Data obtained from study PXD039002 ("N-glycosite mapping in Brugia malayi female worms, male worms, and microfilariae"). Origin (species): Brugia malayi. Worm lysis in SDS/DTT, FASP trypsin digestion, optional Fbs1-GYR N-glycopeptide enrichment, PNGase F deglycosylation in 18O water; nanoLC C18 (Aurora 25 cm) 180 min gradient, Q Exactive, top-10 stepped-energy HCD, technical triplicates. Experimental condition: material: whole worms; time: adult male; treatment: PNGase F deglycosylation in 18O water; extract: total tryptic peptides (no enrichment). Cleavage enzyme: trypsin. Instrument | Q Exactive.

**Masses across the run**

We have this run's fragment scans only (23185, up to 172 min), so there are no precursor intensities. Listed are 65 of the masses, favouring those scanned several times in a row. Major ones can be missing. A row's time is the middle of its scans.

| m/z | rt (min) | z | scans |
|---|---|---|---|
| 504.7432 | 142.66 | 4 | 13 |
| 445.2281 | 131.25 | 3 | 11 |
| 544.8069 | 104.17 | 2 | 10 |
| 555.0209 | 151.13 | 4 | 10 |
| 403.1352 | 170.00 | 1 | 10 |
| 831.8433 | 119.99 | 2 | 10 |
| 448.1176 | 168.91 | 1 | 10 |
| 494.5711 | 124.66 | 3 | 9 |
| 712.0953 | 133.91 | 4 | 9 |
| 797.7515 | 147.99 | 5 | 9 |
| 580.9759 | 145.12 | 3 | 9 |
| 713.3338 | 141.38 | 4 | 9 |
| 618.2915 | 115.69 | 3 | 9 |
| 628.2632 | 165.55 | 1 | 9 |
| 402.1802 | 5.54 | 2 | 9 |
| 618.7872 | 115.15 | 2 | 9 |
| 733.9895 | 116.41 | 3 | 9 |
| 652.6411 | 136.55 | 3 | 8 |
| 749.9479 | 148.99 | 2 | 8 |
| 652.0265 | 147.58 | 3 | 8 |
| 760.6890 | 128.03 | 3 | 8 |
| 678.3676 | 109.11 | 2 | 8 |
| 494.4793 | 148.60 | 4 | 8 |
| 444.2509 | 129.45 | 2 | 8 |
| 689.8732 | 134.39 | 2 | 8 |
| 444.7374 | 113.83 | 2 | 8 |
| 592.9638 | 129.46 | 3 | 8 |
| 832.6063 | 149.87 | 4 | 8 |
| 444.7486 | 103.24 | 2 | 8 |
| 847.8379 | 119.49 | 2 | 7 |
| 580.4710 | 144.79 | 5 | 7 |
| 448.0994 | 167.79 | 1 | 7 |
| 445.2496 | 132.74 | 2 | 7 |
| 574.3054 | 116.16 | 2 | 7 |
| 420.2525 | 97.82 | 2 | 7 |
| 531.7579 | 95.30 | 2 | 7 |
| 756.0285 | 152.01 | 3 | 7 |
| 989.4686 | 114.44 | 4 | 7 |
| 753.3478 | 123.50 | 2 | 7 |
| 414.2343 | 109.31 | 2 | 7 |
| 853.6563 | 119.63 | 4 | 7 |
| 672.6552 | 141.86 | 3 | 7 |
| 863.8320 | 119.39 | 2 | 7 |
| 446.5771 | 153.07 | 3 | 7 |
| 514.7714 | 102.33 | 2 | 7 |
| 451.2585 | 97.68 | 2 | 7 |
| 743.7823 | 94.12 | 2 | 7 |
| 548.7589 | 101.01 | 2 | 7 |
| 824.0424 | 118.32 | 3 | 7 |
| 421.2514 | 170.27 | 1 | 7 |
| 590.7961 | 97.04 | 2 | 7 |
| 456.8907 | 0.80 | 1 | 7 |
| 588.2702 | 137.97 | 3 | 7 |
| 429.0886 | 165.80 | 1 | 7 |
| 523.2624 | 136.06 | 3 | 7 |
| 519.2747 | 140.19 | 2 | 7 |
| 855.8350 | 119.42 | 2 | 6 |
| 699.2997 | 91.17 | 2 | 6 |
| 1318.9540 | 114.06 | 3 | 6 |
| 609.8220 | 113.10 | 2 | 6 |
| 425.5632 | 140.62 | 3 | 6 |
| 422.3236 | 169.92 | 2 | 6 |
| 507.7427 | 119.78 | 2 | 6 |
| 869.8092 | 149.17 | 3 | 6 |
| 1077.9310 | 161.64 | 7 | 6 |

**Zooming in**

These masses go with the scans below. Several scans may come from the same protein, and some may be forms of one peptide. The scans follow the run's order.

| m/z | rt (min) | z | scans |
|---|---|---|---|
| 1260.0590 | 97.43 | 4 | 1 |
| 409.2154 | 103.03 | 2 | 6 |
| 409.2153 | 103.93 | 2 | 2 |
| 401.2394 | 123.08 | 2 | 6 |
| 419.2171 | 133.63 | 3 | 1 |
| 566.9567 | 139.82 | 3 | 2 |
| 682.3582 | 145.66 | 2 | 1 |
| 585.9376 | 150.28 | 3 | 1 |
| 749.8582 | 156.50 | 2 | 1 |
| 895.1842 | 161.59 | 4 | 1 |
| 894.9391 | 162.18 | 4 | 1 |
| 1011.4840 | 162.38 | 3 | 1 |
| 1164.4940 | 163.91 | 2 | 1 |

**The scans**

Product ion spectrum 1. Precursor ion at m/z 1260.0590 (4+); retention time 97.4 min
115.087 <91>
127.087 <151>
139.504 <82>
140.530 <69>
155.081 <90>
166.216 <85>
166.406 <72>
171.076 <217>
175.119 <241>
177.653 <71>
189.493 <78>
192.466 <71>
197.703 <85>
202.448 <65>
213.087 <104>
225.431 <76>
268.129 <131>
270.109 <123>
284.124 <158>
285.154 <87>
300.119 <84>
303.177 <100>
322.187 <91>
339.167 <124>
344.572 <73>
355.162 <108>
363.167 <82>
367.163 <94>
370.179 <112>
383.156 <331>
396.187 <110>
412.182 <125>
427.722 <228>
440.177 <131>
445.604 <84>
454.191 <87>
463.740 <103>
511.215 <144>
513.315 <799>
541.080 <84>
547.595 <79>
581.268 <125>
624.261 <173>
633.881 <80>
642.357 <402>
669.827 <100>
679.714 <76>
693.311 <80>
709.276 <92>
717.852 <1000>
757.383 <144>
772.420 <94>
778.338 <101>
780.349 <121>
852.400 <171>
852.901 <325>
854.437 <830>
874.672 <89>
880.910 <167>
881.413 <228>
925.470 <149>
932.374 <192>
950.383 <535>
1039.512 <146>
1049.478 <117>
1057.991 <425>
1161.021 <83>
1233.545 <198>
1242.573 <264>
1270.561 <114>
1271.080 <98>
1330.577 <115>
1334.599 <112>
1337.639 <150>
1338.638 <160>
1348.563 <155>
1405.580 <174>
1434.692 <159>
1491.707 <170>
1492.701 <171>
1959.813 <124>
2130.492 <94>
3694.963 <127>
Best match: unassigned

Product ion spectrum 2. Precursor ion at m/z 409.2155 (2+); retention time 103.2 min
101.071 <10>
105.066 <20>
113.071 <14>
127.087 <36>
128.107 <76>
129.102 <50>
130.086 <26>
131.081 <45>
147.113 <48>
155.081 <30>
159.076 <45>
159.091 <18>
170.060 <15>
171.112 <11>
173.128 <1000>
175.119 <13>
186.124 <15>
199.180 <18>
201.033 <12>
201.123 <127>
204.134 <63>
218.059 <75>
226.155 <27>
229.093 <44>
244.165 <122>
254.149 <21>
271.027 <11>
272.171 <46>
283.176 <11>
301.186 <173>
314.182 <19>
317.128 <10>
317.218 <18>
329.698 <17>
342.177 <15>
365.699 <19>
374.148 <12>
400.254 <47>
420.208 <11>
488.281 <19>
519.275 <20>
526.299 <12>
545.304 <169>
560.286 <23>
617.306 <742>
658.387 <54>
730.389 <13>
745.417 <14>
Best match: SIGC(+57.02)VGPK
Probability: 0.99
Peak identities:
- int GP-CO, 127.087
- y1-H2O, 129.102
- y1-NH3, 130.086
- y1, 147.113
- int GP, 155.081
- int IG, 171.112
- a2, 173.128
- b2, 201.123
- int GC(+57.02), 218.059
- y2-H2O, 226.155
- y2, 244.165
- int VGP, 254.149
- y3-H2O, 283.176
- y3, 301.186
- int GC(+57.02)V, 317.128
- y7²⁺, 365.699
- int GC(+57.02)VG, 374.148
- y4, 400.254
- y5, 560.286
- y6, 617.306
- y7, 730.389

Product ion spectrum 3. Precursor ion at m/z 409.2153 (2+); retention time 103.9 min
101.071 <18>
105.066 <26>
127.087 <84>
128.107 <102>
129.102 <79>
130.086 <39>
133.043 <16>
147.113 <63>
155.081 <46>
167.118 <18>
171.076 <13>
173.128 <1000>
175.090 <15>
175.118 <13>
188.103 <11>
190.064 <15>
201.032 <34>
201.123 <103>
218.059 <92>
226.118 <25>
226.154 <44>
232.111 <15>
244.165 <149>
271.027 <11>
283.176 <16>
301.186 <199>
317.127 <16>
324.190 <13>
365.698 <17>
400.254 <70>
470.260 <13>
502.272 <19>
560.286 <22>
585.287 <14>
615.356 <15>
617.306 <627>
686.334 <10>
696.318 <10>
The same precursor as scan 2. Shared peaks include scan 2's b2, y1, y2, y3, y4, y5, y6 and y7²⁺.
Best match: SIGC(+57.02)VGPK
Probability: 0.99
Peak identities:
- int GP-CO, 127.087
- y1-H2O, 129.102
- y1-NH3, 130.086
- imm. C(cam), 133.043
- y1, 147.113
- int GP, 155.081
- a2, 173.128
- int GC(+57.02)-CO, 190.064
- b2, 201.123
- int GC(+57.02), 218.059
- y2-H2O, 226.154
- y2, 244.165
- y3-H2O, 283.176
- y3, 301.186
- int GC(+57.02)V, 317.127
- y7²⁺, 365.698
- y4, 400.254
- y5, 560.286
- y6, 617.306

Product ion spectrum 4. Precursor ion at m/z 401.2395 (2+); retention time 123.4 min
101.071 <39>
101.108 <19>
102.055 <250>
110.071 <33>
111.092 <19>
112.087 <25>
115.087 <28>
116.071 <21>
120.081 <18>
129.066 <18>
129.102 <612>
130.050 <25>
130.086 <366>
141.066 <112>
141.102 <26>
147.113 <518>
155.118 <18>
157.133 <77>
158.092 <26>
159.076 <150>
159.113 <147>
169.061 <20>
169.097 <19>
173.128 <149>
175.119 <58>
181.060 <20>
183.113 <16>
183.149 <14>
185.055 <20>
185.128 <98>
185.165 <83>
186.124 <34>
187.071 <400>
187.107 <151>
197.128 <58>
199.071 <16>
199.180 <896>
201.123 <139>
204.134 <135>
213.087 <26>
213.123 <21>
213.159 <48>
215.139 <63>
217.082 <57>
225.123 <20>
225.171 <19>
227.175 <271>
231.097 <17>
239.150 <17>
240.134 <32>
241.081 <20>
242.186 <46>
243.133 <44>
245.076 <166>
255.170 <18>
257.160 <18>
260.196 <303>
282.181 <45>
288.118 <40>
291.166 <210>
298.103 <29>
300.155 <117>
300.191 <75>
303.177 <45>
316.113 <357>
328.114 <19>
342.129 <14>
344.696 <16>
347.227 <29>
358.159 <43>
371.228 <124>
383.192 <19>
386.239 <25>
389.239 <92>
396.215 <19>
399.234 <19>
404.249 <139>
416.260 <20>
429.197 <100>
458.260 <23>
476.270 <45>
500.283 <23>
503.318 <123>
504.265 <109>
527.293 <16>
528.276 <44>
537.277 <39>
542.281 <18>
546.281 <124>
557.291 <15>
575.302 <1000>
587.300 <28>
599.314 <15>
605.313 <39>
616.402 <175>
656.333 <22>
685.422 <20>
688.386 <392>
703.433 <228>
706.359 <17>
Best match: LLADELK
Probability: 0.99
Peak identities:
- imm. K, 101.108
- imm. E, 102.055
- y1-H2O, 129.102
- y1-NH3, 130.086
- y1, 147.113
- int LA-CO, 157.133
- int AD-CO, 159.076
- int LA, 185.128
- int AD, 187.071
- a2, 199.180
- int EL-CO, 215.139
- int DE-CO, 217.082
- int EL-H2O, 225.123
- b2, 227.175
- int EL, 243.133
- int DE, 245.076
- y2, 260.196
- int ADE-H2O, 298.103
- int LAD, 300.155
- int ADE, 316.113
- y6²⁺, 344.696
- int DEL, 358.159
- y3-H2O, 371.228
- y3, 389.239
- int LADE, 429.197
- y4, 504.265
- b5, 542.281
- y5-H2O, 557.291
- y5, 575.302
- y6, 688.386
Probably mixed in: IKQETEESIK, 3+, precursor 402.22. Ions: b2 242.186, y3 347.227, y4 476.270, y5 605.313, y6 706.359

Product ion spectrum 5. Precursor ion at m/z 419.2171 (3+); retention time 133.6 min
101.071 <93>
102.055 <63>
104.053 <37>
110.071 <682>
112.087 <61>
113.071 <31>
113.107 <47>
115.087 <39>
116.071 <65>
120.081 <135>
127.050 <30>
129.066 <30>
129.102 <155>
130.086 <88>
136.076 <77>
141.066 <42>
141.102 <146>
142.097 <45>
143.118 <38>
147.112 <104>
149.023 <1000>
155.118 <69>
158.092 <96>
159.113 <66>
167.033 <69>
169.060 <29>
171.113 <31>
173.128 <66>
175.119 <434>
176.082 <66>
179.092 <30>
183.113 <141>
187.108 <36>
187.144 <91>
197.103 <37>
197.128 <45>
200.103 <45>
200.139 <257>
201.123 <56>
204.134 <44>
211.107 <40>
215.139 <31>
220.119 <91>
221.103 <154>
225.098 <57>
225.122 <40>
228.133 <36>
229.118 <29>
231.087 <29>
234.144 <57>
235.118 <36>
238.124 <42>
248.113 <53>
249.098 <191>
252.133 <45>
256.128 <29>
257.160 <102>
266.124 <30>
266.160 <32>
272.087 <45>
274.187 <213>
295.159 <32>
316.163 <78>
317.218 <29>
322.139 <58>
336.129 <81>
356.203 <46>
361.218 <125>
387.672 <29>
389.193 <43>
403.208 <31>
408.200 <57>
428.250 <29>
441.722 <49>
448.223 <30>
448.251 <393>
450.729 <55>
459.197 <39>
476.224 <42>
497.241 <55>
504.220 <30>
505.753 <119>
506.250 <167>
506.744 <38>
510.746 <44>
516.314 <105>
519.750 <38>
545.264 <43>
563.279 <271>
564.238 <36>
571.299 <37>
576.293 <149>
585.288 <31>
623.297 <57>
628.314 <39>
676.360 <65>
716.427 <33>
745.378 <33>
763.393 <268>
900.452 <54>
Best match: NLQHSLDSSVR
Probability: 0.99
Peak identities:
- imm. Q, 101.071
- imm. H, 110.071
- imm. R-NH3, 112.087
- y1-NH3, 158.092
- int SV-CO, 159.113
- int SL-CO, 173.128
- y1, 175.119
- int SL-H2O, 183.113
- int SV, 187.108
- int HS-CO, 197.103
- a2, 200.139
- int SL, 201.123
- b2-NH3, 211.107
- int HS, 225.098
- b2, 228.133
- int LD, 229.118
- b4-H2O²⁺, 238.124
- y2-NH3, 257.160
- int QH, 266.124
- y2, 274.187
- y3, 361.218
- y8-H2O²⁺, 441.722
- y4, 448.251
- y8²⁺, 450.729
- b4-NH3, 476.224
- y9-H2O²⁺, 505.753
- y9-NH3²⁺, 506.250
- y5-H2O, 545.264
- y5, 563.279
- y10²⁺, 571.299
- y6, 676.360
- y7-H2O, 745.378
- y7, 763.393
- y8, 900.452

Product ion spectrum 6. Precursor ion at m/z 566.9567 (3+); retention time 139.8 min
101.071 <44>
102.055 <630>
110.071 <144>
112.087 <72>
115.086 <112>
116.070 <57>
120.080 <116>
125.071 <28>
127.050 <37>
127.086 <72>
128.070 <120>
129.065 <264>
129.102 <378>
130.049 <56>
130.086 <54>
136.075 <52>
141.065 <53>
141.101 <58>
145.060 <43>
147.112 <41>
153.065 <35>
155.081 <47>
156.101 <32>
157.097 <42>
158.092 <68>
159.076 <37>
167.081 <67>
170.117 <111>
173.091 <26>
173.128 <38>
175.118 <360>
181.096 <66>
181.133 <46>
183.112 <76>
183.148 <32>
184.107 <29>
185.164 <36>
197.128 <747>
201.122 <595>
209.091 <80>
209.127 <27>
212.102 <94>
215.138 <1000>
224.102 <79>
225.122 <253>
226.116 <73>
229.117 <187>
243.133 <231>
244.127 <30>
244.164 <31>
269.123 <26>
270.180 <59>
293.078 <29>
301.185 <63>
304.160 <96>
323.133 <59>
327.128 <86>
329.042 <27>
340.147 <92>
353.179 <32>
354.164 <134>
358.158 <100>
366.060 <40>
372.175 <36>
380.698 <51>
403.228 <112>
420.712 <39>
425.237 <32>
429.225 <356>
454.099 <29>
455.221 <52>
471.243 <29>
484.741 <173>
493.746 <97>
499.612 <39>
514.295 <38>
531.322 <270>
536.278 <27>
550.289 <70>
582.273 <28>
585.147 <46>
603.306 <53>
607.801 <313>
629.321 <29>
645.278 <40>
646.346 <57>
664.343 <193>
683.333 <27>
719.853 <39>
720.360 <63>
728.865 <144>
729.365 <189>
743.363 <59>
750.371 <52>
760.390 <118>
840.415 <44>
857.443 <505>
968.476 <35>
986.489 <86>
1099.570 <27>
Best match: EIELDIEPNDKVER
Probability: 0.99
Peak identities:
- a1, 102.055
- imm. R-NH3, 112.087
- y1-NH3, 158.092
- y1, 175.118
- int PN-CO, 184.107
- int LD-CO, 201.122
- int PN, 212.102
- a2, 215.138
- b2-H2O, 225.122
- int LD, 229.117
- b2, 243.133
- int DK, 244.127
- y2, 304.160
- int PND, 327.128
- int ELD-H2O, 340.147
- b3-H2O, 354.164
- int ELD, 358.158
- b3, 372.175
- y6²⁺, 380.698
- y3, 403.228
- y7-NH3²⁺, 420.712
- y7²⁺, 429.225
- int PNDK, 455.221
- int IELD, 471.243
- y8-H2O²⁺, 484.741
- y8²⁺, 493.746
- y4-NH3, 514.295
- y4, 531.322
- y9²⁺, 550.289
- b5-H2O, 582.273
- y10²⁺, 607.801
- y5-NH3, 629.321
- y5, 646.346
- y11²⁺, 664.343
- int PNDKVE, 683.333
- y12-H2O²⁺, 719.853
- y12-H2O²⁺ 13C, 720.360
- y12²⁺, 728.865
- y12²⁺ 13C, 729.365
- y6-NH3, 743.363
- y6, 760.390
- y7-NH3, 840.415
- y7, 857.443
- y8-H2O, 968.476
- y8, 986.489
- y9, 1099.570

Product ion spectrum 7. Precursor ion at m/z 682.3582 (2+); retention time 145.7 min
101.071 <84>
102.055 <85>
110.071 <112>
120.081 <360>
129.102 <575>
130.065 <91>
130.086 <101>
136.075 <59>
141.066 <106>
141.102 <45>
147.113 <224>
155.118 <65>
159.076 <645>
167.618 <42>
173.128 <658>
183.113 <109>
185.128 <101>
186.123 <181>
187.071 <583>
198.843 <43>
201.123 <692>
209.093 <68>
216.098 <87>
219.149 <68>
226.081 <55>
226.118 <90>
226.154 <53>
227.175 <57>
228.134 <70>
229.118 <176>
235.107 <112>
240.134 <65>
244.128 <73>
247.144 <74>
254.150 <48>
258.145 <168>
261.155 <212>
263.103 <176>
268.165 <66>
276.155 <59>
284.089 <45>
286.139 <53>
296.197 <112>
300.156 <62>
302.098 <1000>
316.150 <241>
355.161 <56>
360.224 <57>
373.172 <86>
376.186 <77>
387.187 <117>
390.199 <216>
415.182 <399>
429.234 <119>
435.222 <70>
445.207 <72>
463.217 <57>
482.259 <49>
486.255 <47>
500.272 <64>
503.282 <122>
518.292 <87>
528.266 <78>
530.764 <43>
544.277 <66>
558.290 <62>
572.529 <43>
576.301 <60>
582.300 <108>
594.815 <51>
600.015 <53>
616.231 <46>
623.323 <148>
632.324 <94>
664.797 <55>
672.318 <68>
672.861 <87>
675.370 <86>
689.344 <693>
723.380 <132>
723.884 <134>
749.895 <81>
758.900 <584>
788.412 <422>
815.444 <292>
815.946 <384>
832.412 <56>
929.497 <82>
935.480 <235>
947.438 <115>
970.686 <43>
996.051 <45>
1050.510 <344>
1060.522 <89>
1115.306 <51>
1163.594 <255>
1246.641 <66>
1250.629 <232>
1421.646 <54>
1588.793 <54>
Best match: ISLDFVGELNEK
Probability: 0.99
Peak identities:
- imm. E, 102.055
- imm. F, 120.081
- y1-H2O, 129.102
- y1-NH3, 130.086
- y1, 147.113
- a2, 173.128
- b2-H2O, 183.113
- b2, 201.123
- y2-H2O, 258.145
- y2, 276.155
- int VGE, 286.139
- b3-H2O, 296.197
- int GEL, 300.156
- int SLD, 316.150
- y3-NH3, 373.172
- int LDF, 376.186
- y3, 390.199
- b4, 429.234
- int SLDF, 463.217
- y4-NH3, 486.255
- y4, 503.282
- b5-H2O, 558.290
- b5, 576.301
- y10²⁺, 582.300
- y5, 632.324
- y6-NH3, 672.318
- b6, 675.370
- y6, 689.344
- y7, 788.412
- y8, 935.480
- y9, 1050.510
- y10, 1163.594
- y11, 1250.629

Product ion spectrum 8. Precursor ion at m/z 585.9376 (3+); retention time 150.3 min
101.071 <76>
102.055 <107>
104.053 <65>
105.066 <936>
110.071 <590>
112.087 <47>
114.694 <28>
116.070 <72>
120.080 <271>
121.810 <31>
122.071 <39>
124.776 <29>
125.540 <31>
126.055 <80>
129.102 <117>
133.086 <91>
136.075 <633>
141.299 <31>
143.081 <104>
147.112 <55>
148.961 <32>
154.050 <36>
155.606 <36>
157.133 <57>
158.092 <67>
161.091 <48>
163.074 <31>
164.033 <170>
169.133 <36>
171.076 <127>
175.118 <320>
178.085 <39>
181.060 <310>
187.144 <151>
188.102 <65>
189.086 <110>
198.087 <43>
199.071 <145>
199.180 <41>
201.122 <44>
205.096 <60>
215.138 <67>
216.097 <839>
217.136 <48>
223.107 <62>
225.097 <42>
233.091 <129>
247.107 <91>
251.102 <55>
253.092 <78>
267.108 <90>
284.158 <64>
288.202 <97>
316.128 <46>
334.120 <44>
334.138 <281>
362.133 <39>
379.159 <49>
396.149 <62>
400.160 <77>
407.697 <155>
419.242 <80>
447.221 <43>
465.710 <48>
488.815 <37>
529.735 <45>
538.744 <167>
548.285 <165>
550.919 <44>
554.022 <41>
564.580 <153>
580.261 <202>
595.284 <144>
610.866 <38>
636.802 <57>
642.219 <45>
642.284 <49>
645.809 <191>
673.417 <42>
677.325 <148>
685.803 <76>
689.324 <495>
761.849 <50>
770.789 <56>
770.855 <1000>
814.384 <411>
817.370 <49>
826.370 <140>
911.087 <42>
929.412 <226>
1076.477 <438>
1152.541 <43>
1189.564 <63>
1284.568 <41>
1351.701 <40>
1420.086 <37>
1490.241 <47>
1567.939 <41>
Best match: SQYSTIFDHEEMLR
Probability: 0.99
Peak identities:
- imm. Q, 101.071
- imm. E, 102.055
- imm. M, 104.053
- imm. H, 110.071
- imm. R-NH3, 112.087
- imm. F, 120.080
- imm. Y, 136.075
- y1-NH3, 158.092
- int ST-CO, 161.091
- int ST-H2O, 171.076
- y1, 175.118
- int TI-CO, 187.144
- a2, 188.102
- int ST, 189.086
- b2-H2O, 198.087
- b2-NH3, 199.071
- int TI, 215.138
- b2, 216.097
- int YS-CO, 223.107
- int DH-CO, 225.097
- int YS-H2O, 233.091
- int YS, 251.102
- int DH, 253.092
- int HE, 267.108
- y2, 288.202
- b3-NH3, 362.133
- b3, 379.159
- int HEE, 396.149
- int FDH, 400.160
- y6²⁺, 407.697
- y3, 419.242
- y8-H2O²⁺, 529.735
- y8²⁺, 538.744
- y4, 548.285
- parent-NH3³⁺, 580.261
- y9²⁺, 595.284
- y10-H2O²⁺, 636.802
- y10²⁺, 645.809
- y5, 677.325
- y11²⁺, 689.324
- y12-H2O²⁺, 761.849
- y12²⁺, 770.855
- y6, 814.384
- y13-NH3²⁺, 826.370
- y7, 929.412
- y8, 1076.477
- y9, 1189.564

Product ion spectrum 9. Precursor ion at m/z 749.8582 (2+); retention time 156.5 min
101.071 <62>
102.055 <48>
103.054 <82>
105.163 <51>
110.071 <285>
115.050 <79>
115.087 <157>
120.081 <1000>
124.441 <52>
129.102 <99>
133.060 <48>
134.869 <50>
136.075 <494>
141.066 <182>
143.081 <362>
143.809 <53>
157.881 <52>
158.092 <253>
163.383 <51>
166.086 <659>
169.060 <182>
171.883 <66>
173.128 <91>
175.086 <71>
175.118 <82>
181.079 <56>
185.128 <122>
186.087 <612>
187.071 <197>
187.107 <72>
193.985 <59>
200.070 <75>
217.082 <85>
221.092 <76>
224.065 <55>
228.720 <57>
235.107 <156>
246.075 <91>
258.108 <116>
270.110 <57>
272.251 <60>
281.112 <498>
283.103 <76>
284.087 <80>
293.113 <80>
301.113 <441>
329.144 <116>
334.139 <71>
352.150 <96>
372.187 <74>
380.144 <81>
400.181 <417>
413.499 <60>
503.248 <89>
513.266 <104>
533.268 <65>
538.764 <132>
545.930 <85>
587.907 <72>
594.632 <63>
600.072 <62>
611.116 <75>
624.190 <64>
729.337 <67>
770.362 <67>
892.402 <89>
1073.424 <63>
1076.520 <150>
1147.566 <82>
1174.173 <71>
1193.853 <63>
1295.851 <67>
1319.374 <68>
Best match: NADVISEYLAAADF
Probability: 0.99
Peak identities:
- imm. E, 102.055
- int AA-CO, 115.087
- imm. F, 120.081
- imm. Y, 136.075
- int AA, 143.081
- a2, 158.092
- y1, 166.086
- b2-NH3, 169.060
- int LA, 185.128
- b2, 186.087
- int AD, 187.071
- int SE, 217.082
- int AAD, 258.108
- y2, 281.112
- b3-H2O, 283.103
- b3-NH3, 284.087
- int EY, 293.113
- b3, 301.113
- int AAAD, 329.144
- y3-H2O, 334.139
- y3, 352.150
- a4, 372.187
- int SEY, 380.144
- b4, 400.181
- b5, 513.266
- b7, 729.337
- b8, 892.402
- b10, 1076.520
- b11, 1147.566

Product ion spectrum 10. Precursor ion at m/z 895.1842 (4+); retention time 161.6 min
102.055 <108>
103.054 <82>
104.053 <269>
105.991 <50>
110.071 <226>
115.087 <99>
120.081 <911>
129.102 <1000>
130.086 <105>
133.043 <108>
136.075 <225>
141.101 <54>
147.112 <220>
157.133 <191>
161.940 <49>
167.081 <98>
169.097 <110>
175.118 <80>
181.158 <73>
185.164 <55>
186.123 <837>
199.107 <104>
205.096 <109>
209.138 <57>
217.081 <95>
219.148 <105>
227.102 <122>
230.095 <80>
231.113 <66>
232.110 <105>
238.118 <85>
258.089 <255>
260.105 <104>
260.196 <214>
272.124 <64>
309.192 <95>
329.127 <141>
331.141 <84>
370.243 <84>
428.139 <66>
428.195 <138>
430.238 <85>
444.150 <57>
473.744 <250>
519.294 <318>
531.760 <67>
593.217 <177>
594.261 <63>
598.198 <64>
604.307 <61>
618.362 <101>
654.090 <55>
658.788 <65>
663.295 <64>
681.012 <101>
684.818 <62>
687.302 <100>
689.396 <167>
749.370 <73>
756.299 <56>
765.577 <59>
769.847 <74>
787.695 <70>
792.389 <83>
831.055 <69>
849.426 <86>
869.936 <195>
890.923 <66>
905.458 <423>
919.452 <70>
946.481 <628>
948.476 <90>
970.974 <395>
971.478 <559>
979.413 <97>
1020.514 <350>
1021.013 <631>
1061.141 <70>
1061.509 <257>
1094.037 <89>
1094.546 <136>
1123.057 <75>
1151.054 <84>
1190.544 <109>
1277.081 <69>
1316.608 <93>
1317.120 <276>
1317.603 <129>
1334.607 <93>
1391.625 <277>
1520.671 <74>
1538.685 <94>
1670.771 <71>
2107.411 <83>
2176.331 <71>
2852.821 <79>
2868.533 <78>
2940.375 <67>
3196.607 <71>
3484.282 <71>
Best match: ALGKPESYVSIHVN(+0.98)GGQAMVFGGSEDPC(+57.02)AVC(+57.02)VLK
Probability: 0.90
Peak identities:
- imm. E, 102.055
- imm. M, 104.053
- imm. H, 110.071
- imm. F, 120.081
- y1-H2O, 129.102
- y1-NH3, 130.086
- imm. C(cam), 133.043
- imm. Y, 136.075
- y1, 147.112
- a2, 157.133
- int GK, 186.123
- int PE-CO, 199.107
- int FG, 205.096
- int ES, 217.081
- int PE, 227.102
- int PC(+57.02)-CO, 230.095
- int MV, 231.113
- int VC(+57.02)-CO, 232.110
- int PC(+57.02), 258.089
- int VC(+57.02), 260.105
- y2, 260.196
- int VN(+0.98)G, 272.124
- int PC(+57.02)A, 329.127
- int QAM, 331.141
- b4, 370.243
- int PC(+57.02)AV, 428.195
- int DPC(+57.02)A, 444.150
- y8²⁺, 473.744
- y4, 519.294
- y5, 618.362
- int PESYVS, 663.295
- y13-H2O²⁺, 687.302
- y6, 689.396
- y14²⁺, 769.847
- y7, 849.426
- b17²⁺, 869.936
- parent-NH3⁴⁺, 890.923
- b18²⁺, 905.458
- y8, 946.481
- b19²⁺, 970.974
- b19²⁺ 13C, 971.478
- b20²⁺, 1020.514
- b20²⁺ 13C, 1021.013
- y9, 1061.509
- b21²⁺, 1094.037
- b21²⁺ 13C, 1094.546
- b23²⁺, 1151.054
- y10, 1190.544
- b26²⁺, 1316.608
- y25²⁺, 1317.120
- y12, 1334.607
- y13, 1391.625
- y14-H2O, 1520.671
- y14, 1538.685

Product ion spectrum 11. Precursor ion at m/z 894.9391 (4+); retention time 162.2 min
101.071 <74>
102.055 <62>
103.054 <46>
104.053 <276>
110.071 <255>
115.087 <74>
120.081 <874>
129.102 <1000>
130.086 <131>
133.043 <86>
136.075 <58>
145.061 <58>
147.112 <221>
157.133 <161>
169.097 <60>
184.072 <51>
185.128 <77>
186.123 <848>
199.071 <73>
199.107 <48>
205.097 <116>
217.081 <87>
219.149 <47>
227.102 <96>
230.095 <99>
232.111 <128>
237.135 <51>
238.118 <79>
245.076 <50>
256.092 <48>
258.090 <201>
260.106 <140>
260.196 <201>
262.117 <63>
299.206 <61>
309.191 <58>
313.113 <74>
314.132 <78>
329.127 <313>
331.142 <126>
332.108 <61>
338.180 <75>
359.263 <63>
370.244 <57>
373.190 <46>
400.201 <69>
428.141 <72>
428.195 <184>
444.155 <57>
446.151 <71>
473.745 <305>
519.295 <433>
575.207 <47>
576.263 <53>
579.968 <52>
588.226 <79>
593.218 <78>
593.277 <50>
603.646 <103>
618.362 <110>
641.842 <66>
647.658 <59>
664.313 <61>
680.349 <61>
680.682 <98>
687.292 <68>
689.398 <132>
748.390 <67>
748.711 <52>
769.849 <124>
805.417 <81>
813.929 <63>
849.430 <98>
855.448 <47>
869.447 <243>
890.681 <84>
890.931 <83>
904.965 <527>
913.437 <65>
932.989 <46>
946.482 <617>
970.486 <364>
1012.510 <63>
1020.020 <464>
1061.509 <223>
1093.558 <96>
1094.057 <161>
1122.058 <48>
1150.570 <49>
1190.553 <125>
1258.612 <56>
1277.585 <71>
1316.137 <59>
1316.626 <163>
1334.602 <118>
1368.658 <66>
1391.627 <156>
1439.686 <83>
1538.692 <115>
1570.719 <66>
Relative to scan 10, this peptide measures about 0.98 Da lighter. Recurring here: that scan's y8, y8²⁺, y9, y10, y12, y13, y14 and y14²⁺. Moved by the same mass, divided by the ion's charge: scan 10's b17²⁺ to 869.447, b18²⁺ to 904.965, b19²⁺ to 970.486, b20²⁺ to 1020.020, b21²⁺ to 1093.558.
Best match: ALGKPESYVSIHVNGGQAMVFGGSEDPC(+57.02)AVC(+57.02)VLK
Probability: 0.99
Peak identities:
- imm. Q, 101.071
- imm. E, 102.055
- imm. M, 104.053
- imm. H, 110.071
- imm. F, 120.081
- y1-H2O, 129.102
- y1-NH3, 130.086
- imm. C(cam), 133.043
- imm. Y, 136.075
- int GS, 145.061
- y1, 147.112
- a2, 157.133
- b2, 185.128
- int GK, 186.123
- int ES-H2O, 199.071
- int PE-CO, 199.107
- int FG, 205.097
- int ES, 217.081
- int PE, 227.102
- int PC(+57.02)-CO, 230.095
- int VC(+57.02)-CO, 232.111
- int HV, 237.135
- int ED, 245.076
- int PC(+57.02), 258.090
- int VC(+57.02), 260.106
- y2, 260.196
- int FGG, 262.117
- int LGK, 299.206
- int PES, 314.132
- int PC(+57.02)A, 329.127
- int QAM, 331.142
- int SED, 332.108
- int SIH, 338.180
- y3, 359.263
- b4, 370.244
- int C(+57.02)VL, 373.190
- int PC(+57.02)AV, 428.195
- int DPC(+57.02)A, 444.155
- y8²⁺, 473.745
- y4, 519.295
- int PESYV, 576.263
- b17³⁺, 579.968
- int PC(+57.02)AVC(+57.02), 588.226
- b18³⁺, 603.646
- y5, 618.362
- b12²⁺, 641.842
- b20³⁺, 680.349
- b20³⁺ 13C, 680.682
- int PC(+57.02)AVC(+57.02)V, 687.292
- y6, 689.398
- b14²⁺, 748.390
- y14²⁺, 769.849
- b16²⁺, 805.417
- y7, 849.430
- b17²⁺, 869.447
- parent-NH3⁴⁺, 890.681
- parent-NH3⁴⁺ 13C, 890.931
- b18²⁺, 904.965
- y8, 946.482
- b19²⁺, 970.486
- b20²⁺, 1020.020
- y9, 1061.509
- b21²⁺, 1093.558
- b21²⁺ 13C, 1094.057
- b22²⁺, 1122.058
- b23²⁺, 1150.570
- y10, 1190.553
- b25²⁺, 1258.612
- y11, 1277.585
- b26²⁺, 1316.137
- y25²⁺, 1316.626
- y12, 1334.602
- y13, 1391.627
- y14, 1538.692

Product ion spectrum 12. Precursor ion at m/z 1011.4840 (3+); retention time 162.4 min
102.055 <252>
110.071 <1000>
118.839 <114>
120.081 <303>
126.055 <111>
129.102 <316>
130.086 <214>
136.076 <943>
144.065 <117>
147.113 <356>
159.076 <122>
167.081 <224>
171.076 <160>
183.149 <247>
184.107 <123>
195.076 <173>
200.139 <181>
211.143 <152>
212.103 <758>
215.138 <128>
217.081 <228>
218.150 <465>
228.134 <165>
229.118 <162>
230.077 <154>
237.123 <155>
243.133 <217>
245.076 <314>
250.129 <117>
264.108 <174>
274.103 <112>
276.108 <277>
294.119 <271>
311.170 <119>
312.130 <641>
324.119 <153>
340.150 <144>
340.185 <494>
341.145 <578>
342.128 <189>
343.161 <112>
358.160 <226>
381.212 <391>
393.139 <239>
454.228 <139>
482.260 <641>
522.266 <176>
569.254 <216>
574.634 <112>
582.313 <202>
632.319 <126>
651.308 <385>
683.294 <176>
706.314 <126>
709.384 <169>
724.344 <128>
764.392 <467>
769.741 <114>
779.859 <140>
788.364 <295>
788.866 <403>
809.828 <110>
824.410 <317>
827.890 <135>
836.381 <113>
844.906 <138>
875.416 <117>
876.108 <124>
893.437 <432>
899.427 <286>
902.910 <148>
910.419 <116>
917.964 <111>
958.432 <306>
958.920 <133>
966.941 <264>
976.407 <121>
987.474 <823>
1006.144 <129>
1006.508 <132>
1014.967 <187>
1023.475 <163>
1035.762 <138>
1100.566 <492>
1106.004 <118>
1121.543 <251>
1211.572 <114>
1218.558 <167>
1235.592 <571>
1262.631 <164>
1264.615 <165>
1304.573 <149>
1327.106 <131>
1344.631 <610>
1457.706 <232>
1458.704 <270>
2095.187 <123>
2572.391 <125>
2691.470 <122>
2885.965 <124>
Best match: SSHPIEIEIDNPNELDEIYDNITYAK
Probability: 0.99
Peak identities:
- imm. E, 102.055
- imm. H, 110.071
- y1-H2O, 129.102
- y1-NH3, 130.086
- imm. Y, 136.076
- y1, 147.113
- int PI-CO, 183.149
- int NP-CO, 184.107
- y2-H2O, 200.139
- int PI, 211.143
- int NP, 212.103
- int IT, 215.138
- int DE-CO, 217.081
- y2, 218.150
- int NI, 228.134
- int ID, 229.118
- int DN, 230.077
- int IE, 243.133
- int DE, 245.076
- b3-H2O, 294.119
- b3, 312.130
- int EID-H2O, 340.150
- int PIE, 340.185
- int PNE, 341.145
- int IDN, 343.161
- int EID, 358.160
- y3, 381.212
- int YDN, 393.139
- int PNEL, 454.228
- y4, 482.260
- b5, 522.266
- int PNELD, 569.254
- int PIEIE, 582.313
- b6, 651.308
- y6, 709.384
- b7, 764.392
- b14-NH3²⁺, 779.859
- b14²⁺, 788.364
- b14²⁺ 13C, 788.866
- y7, 824.410
- b15²⁺, 844.906
- b8-H2O, 875.416
- b8, 893.437
- y15²⁺, 899.427
- b17-NH3²⁺, 958.432
- b17²⁺, 966.941
- y8, 987.474
- b9, 1006.508
- b18-NH3²⁺, 1014.967
- b18²⁺, 1023.475
- y9, 1100.566
- b10, 1121.543
- b11-NH3, 1218.558
- b11, 1235.592
- y11, 1344.631
- y12, 1457.706
- y12 13C, 1458.704

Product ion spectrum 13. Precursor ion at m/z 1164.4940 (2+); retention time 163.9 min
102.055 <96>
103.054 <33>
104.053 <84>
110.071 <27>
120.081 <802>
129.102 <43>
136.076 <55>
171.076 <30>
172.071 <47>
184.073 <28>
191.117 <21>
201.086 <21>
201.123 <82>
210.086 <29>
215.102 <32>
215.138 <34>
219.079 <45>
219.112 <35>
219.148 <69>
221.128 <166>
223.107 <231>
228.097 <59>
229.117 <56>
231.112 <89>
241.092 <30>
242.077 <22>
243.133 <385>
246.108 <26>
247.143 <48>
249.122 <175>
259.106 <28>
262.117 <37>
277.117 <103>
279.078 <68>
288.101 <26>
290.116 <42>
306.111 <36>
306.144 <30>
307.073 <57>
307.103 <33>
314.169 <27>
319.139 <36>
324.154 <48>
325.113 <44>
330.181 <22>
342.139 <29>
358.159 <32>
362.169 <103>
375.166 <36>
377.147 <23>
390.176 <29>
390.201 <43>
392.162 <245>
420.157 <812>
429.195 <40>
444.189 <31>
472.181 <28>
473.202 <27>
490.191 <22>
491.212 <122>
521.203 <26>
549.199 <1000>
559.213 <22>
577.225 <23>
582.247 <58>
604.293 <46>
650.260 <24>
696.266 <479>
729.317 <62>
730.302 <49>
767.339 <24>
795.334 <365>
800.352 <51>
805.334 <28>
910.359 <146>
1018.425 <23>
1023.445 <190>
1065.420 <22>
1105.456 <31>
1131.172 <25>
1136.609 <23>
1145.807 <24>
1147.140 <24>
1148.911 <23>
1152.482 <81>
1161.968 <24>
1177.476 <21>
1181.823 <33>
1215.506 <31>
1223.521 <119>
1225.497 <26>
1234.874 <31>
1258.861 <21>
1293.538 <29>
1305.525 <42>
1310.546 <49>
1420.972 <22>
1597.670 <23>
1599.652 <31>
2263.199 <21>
Best match: C(+39.99)YIEFVDIEASSMAFNGSTFG
Probability: 0.75
Peak identities:
- imm. E, 102.055
- imm. M, 104.053
- imm. F, 120.081
- imm. Y, 136.076
- int NG, 172.071
- int AF-CO, 191.117
- int EA, 201.086
- int DI-CO, 201.123
- int VD, 215.102
- int IE-CO, 215.138
- int SM, 219.079
- int AF, 219.112
- int FV-CO, 219.148
- int TF-CO, 221.128
- y2, 223.107
- int ASS-H2O, 228.097
- int DI, 229.117
- int TF-H2O, 231.112
- int IE, 243.133
- int ASS, 246.108
- int FV, 247.143
- int TF, 249.122
- int EF-H2O, 259.106
- int FN, 262.117
- int EF, 277.117
- a2, 279.078
- int SSM-H2O, 288.101
- int SMA, 290.116
- int SSM, 306.111
- y3-H2O, 306.144
- b2, 307.073
- int IEA, 314.169
- int FNG, 319.139
- y3, 324.154
- int DIE, 358.159
- int FVD, 362.169
- int ASSM, 377.147
- int AFNG, 390.176
- int IEF, 390.201
- a3, 392.162
- b3, 420.157
- int DIEA, 429.195
- int EFVD, 491.212
- a4, 521.203
- b4, 549.199
- y6, 582.247
- b5, 696.266
- y7, 729.317
- a6, 767.339
- b6, 795.334
- y8, 800.352
- b7, 910.359
- y10, 1018.425
- b8, 1023.445
- y11, 1105.456
- b9, 1152.482
- b10, 1223.521
- y13, 1305.525
- b11, 1310.546
- b14, 1599.652

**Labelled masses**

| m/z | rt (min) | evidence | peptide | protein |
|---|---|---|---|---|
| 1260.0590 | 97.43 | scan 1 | unlabelled | - |
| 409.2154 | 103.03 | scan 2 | SIGC(+57.02)VGPK | Bm1_28435 |
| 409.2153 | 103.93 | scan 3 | SIGC(+57.02)VGPK | Bm1_28435 |
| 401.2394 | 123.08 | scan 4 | LLADELK | Bm1_28435 |
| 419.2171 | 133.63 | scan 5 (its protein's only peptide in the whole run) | NLQHSLDSSVR | Serine racemase (A0A4E9FGH0) (rests on one peptide) |
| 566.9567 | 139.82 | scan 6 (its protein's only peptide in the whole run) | EIELDIEPNDKVER | bma-ned-8 (rests on one peptide) |
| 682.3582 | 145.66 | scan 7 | ISLDFVGELNEK | bma-pam-1 |
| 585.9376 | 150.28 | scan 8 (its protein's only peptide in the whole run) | SQYSTIFDHEEMLR | bma-xpo-2 (rests on one peptide) |
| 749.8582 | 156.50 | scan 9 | NADVISEYLAAADF | bma-pam-1 |
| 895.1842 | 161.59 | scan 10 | ALGKPESYVSIHVN(+0.98)GGQAMVFGGSEDPC(+57.02)AVC(+57.02)VLK | Bm1_28435 |
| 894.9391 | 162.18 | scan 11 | ALGKPESYVSIHVNGGQAMVFGGSEDPC(+57.02)AVC(+57.02)VLK | Bm1_28435 |
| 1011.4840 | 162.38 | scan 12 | SSHPIEIEIDNPNELDEIYDNITYAK | bma-pam-1 |
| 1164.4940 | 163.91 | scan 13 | C(+39.99)YIEFVDIEASSMAFNGSTFG (uncertain) | Bm1_28435, if the peptide is right |

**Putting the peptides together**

- Scans 2, 3, 4, 10 and 11: 3 peptides of Macrophage migration inhibitory factor homolog (Bm1_28435, P91850). These scans cover residues 30-71 and 83-89 of its 115 residues. Scan 13 may belong here too.
- Scans 7, 9 and 12: 3 peptides of Aminopeptidase (bma-pam-1, A0A0H5S2I9). These scans cover residues 131-142, 399-424 and 892-905 of its 905 residues.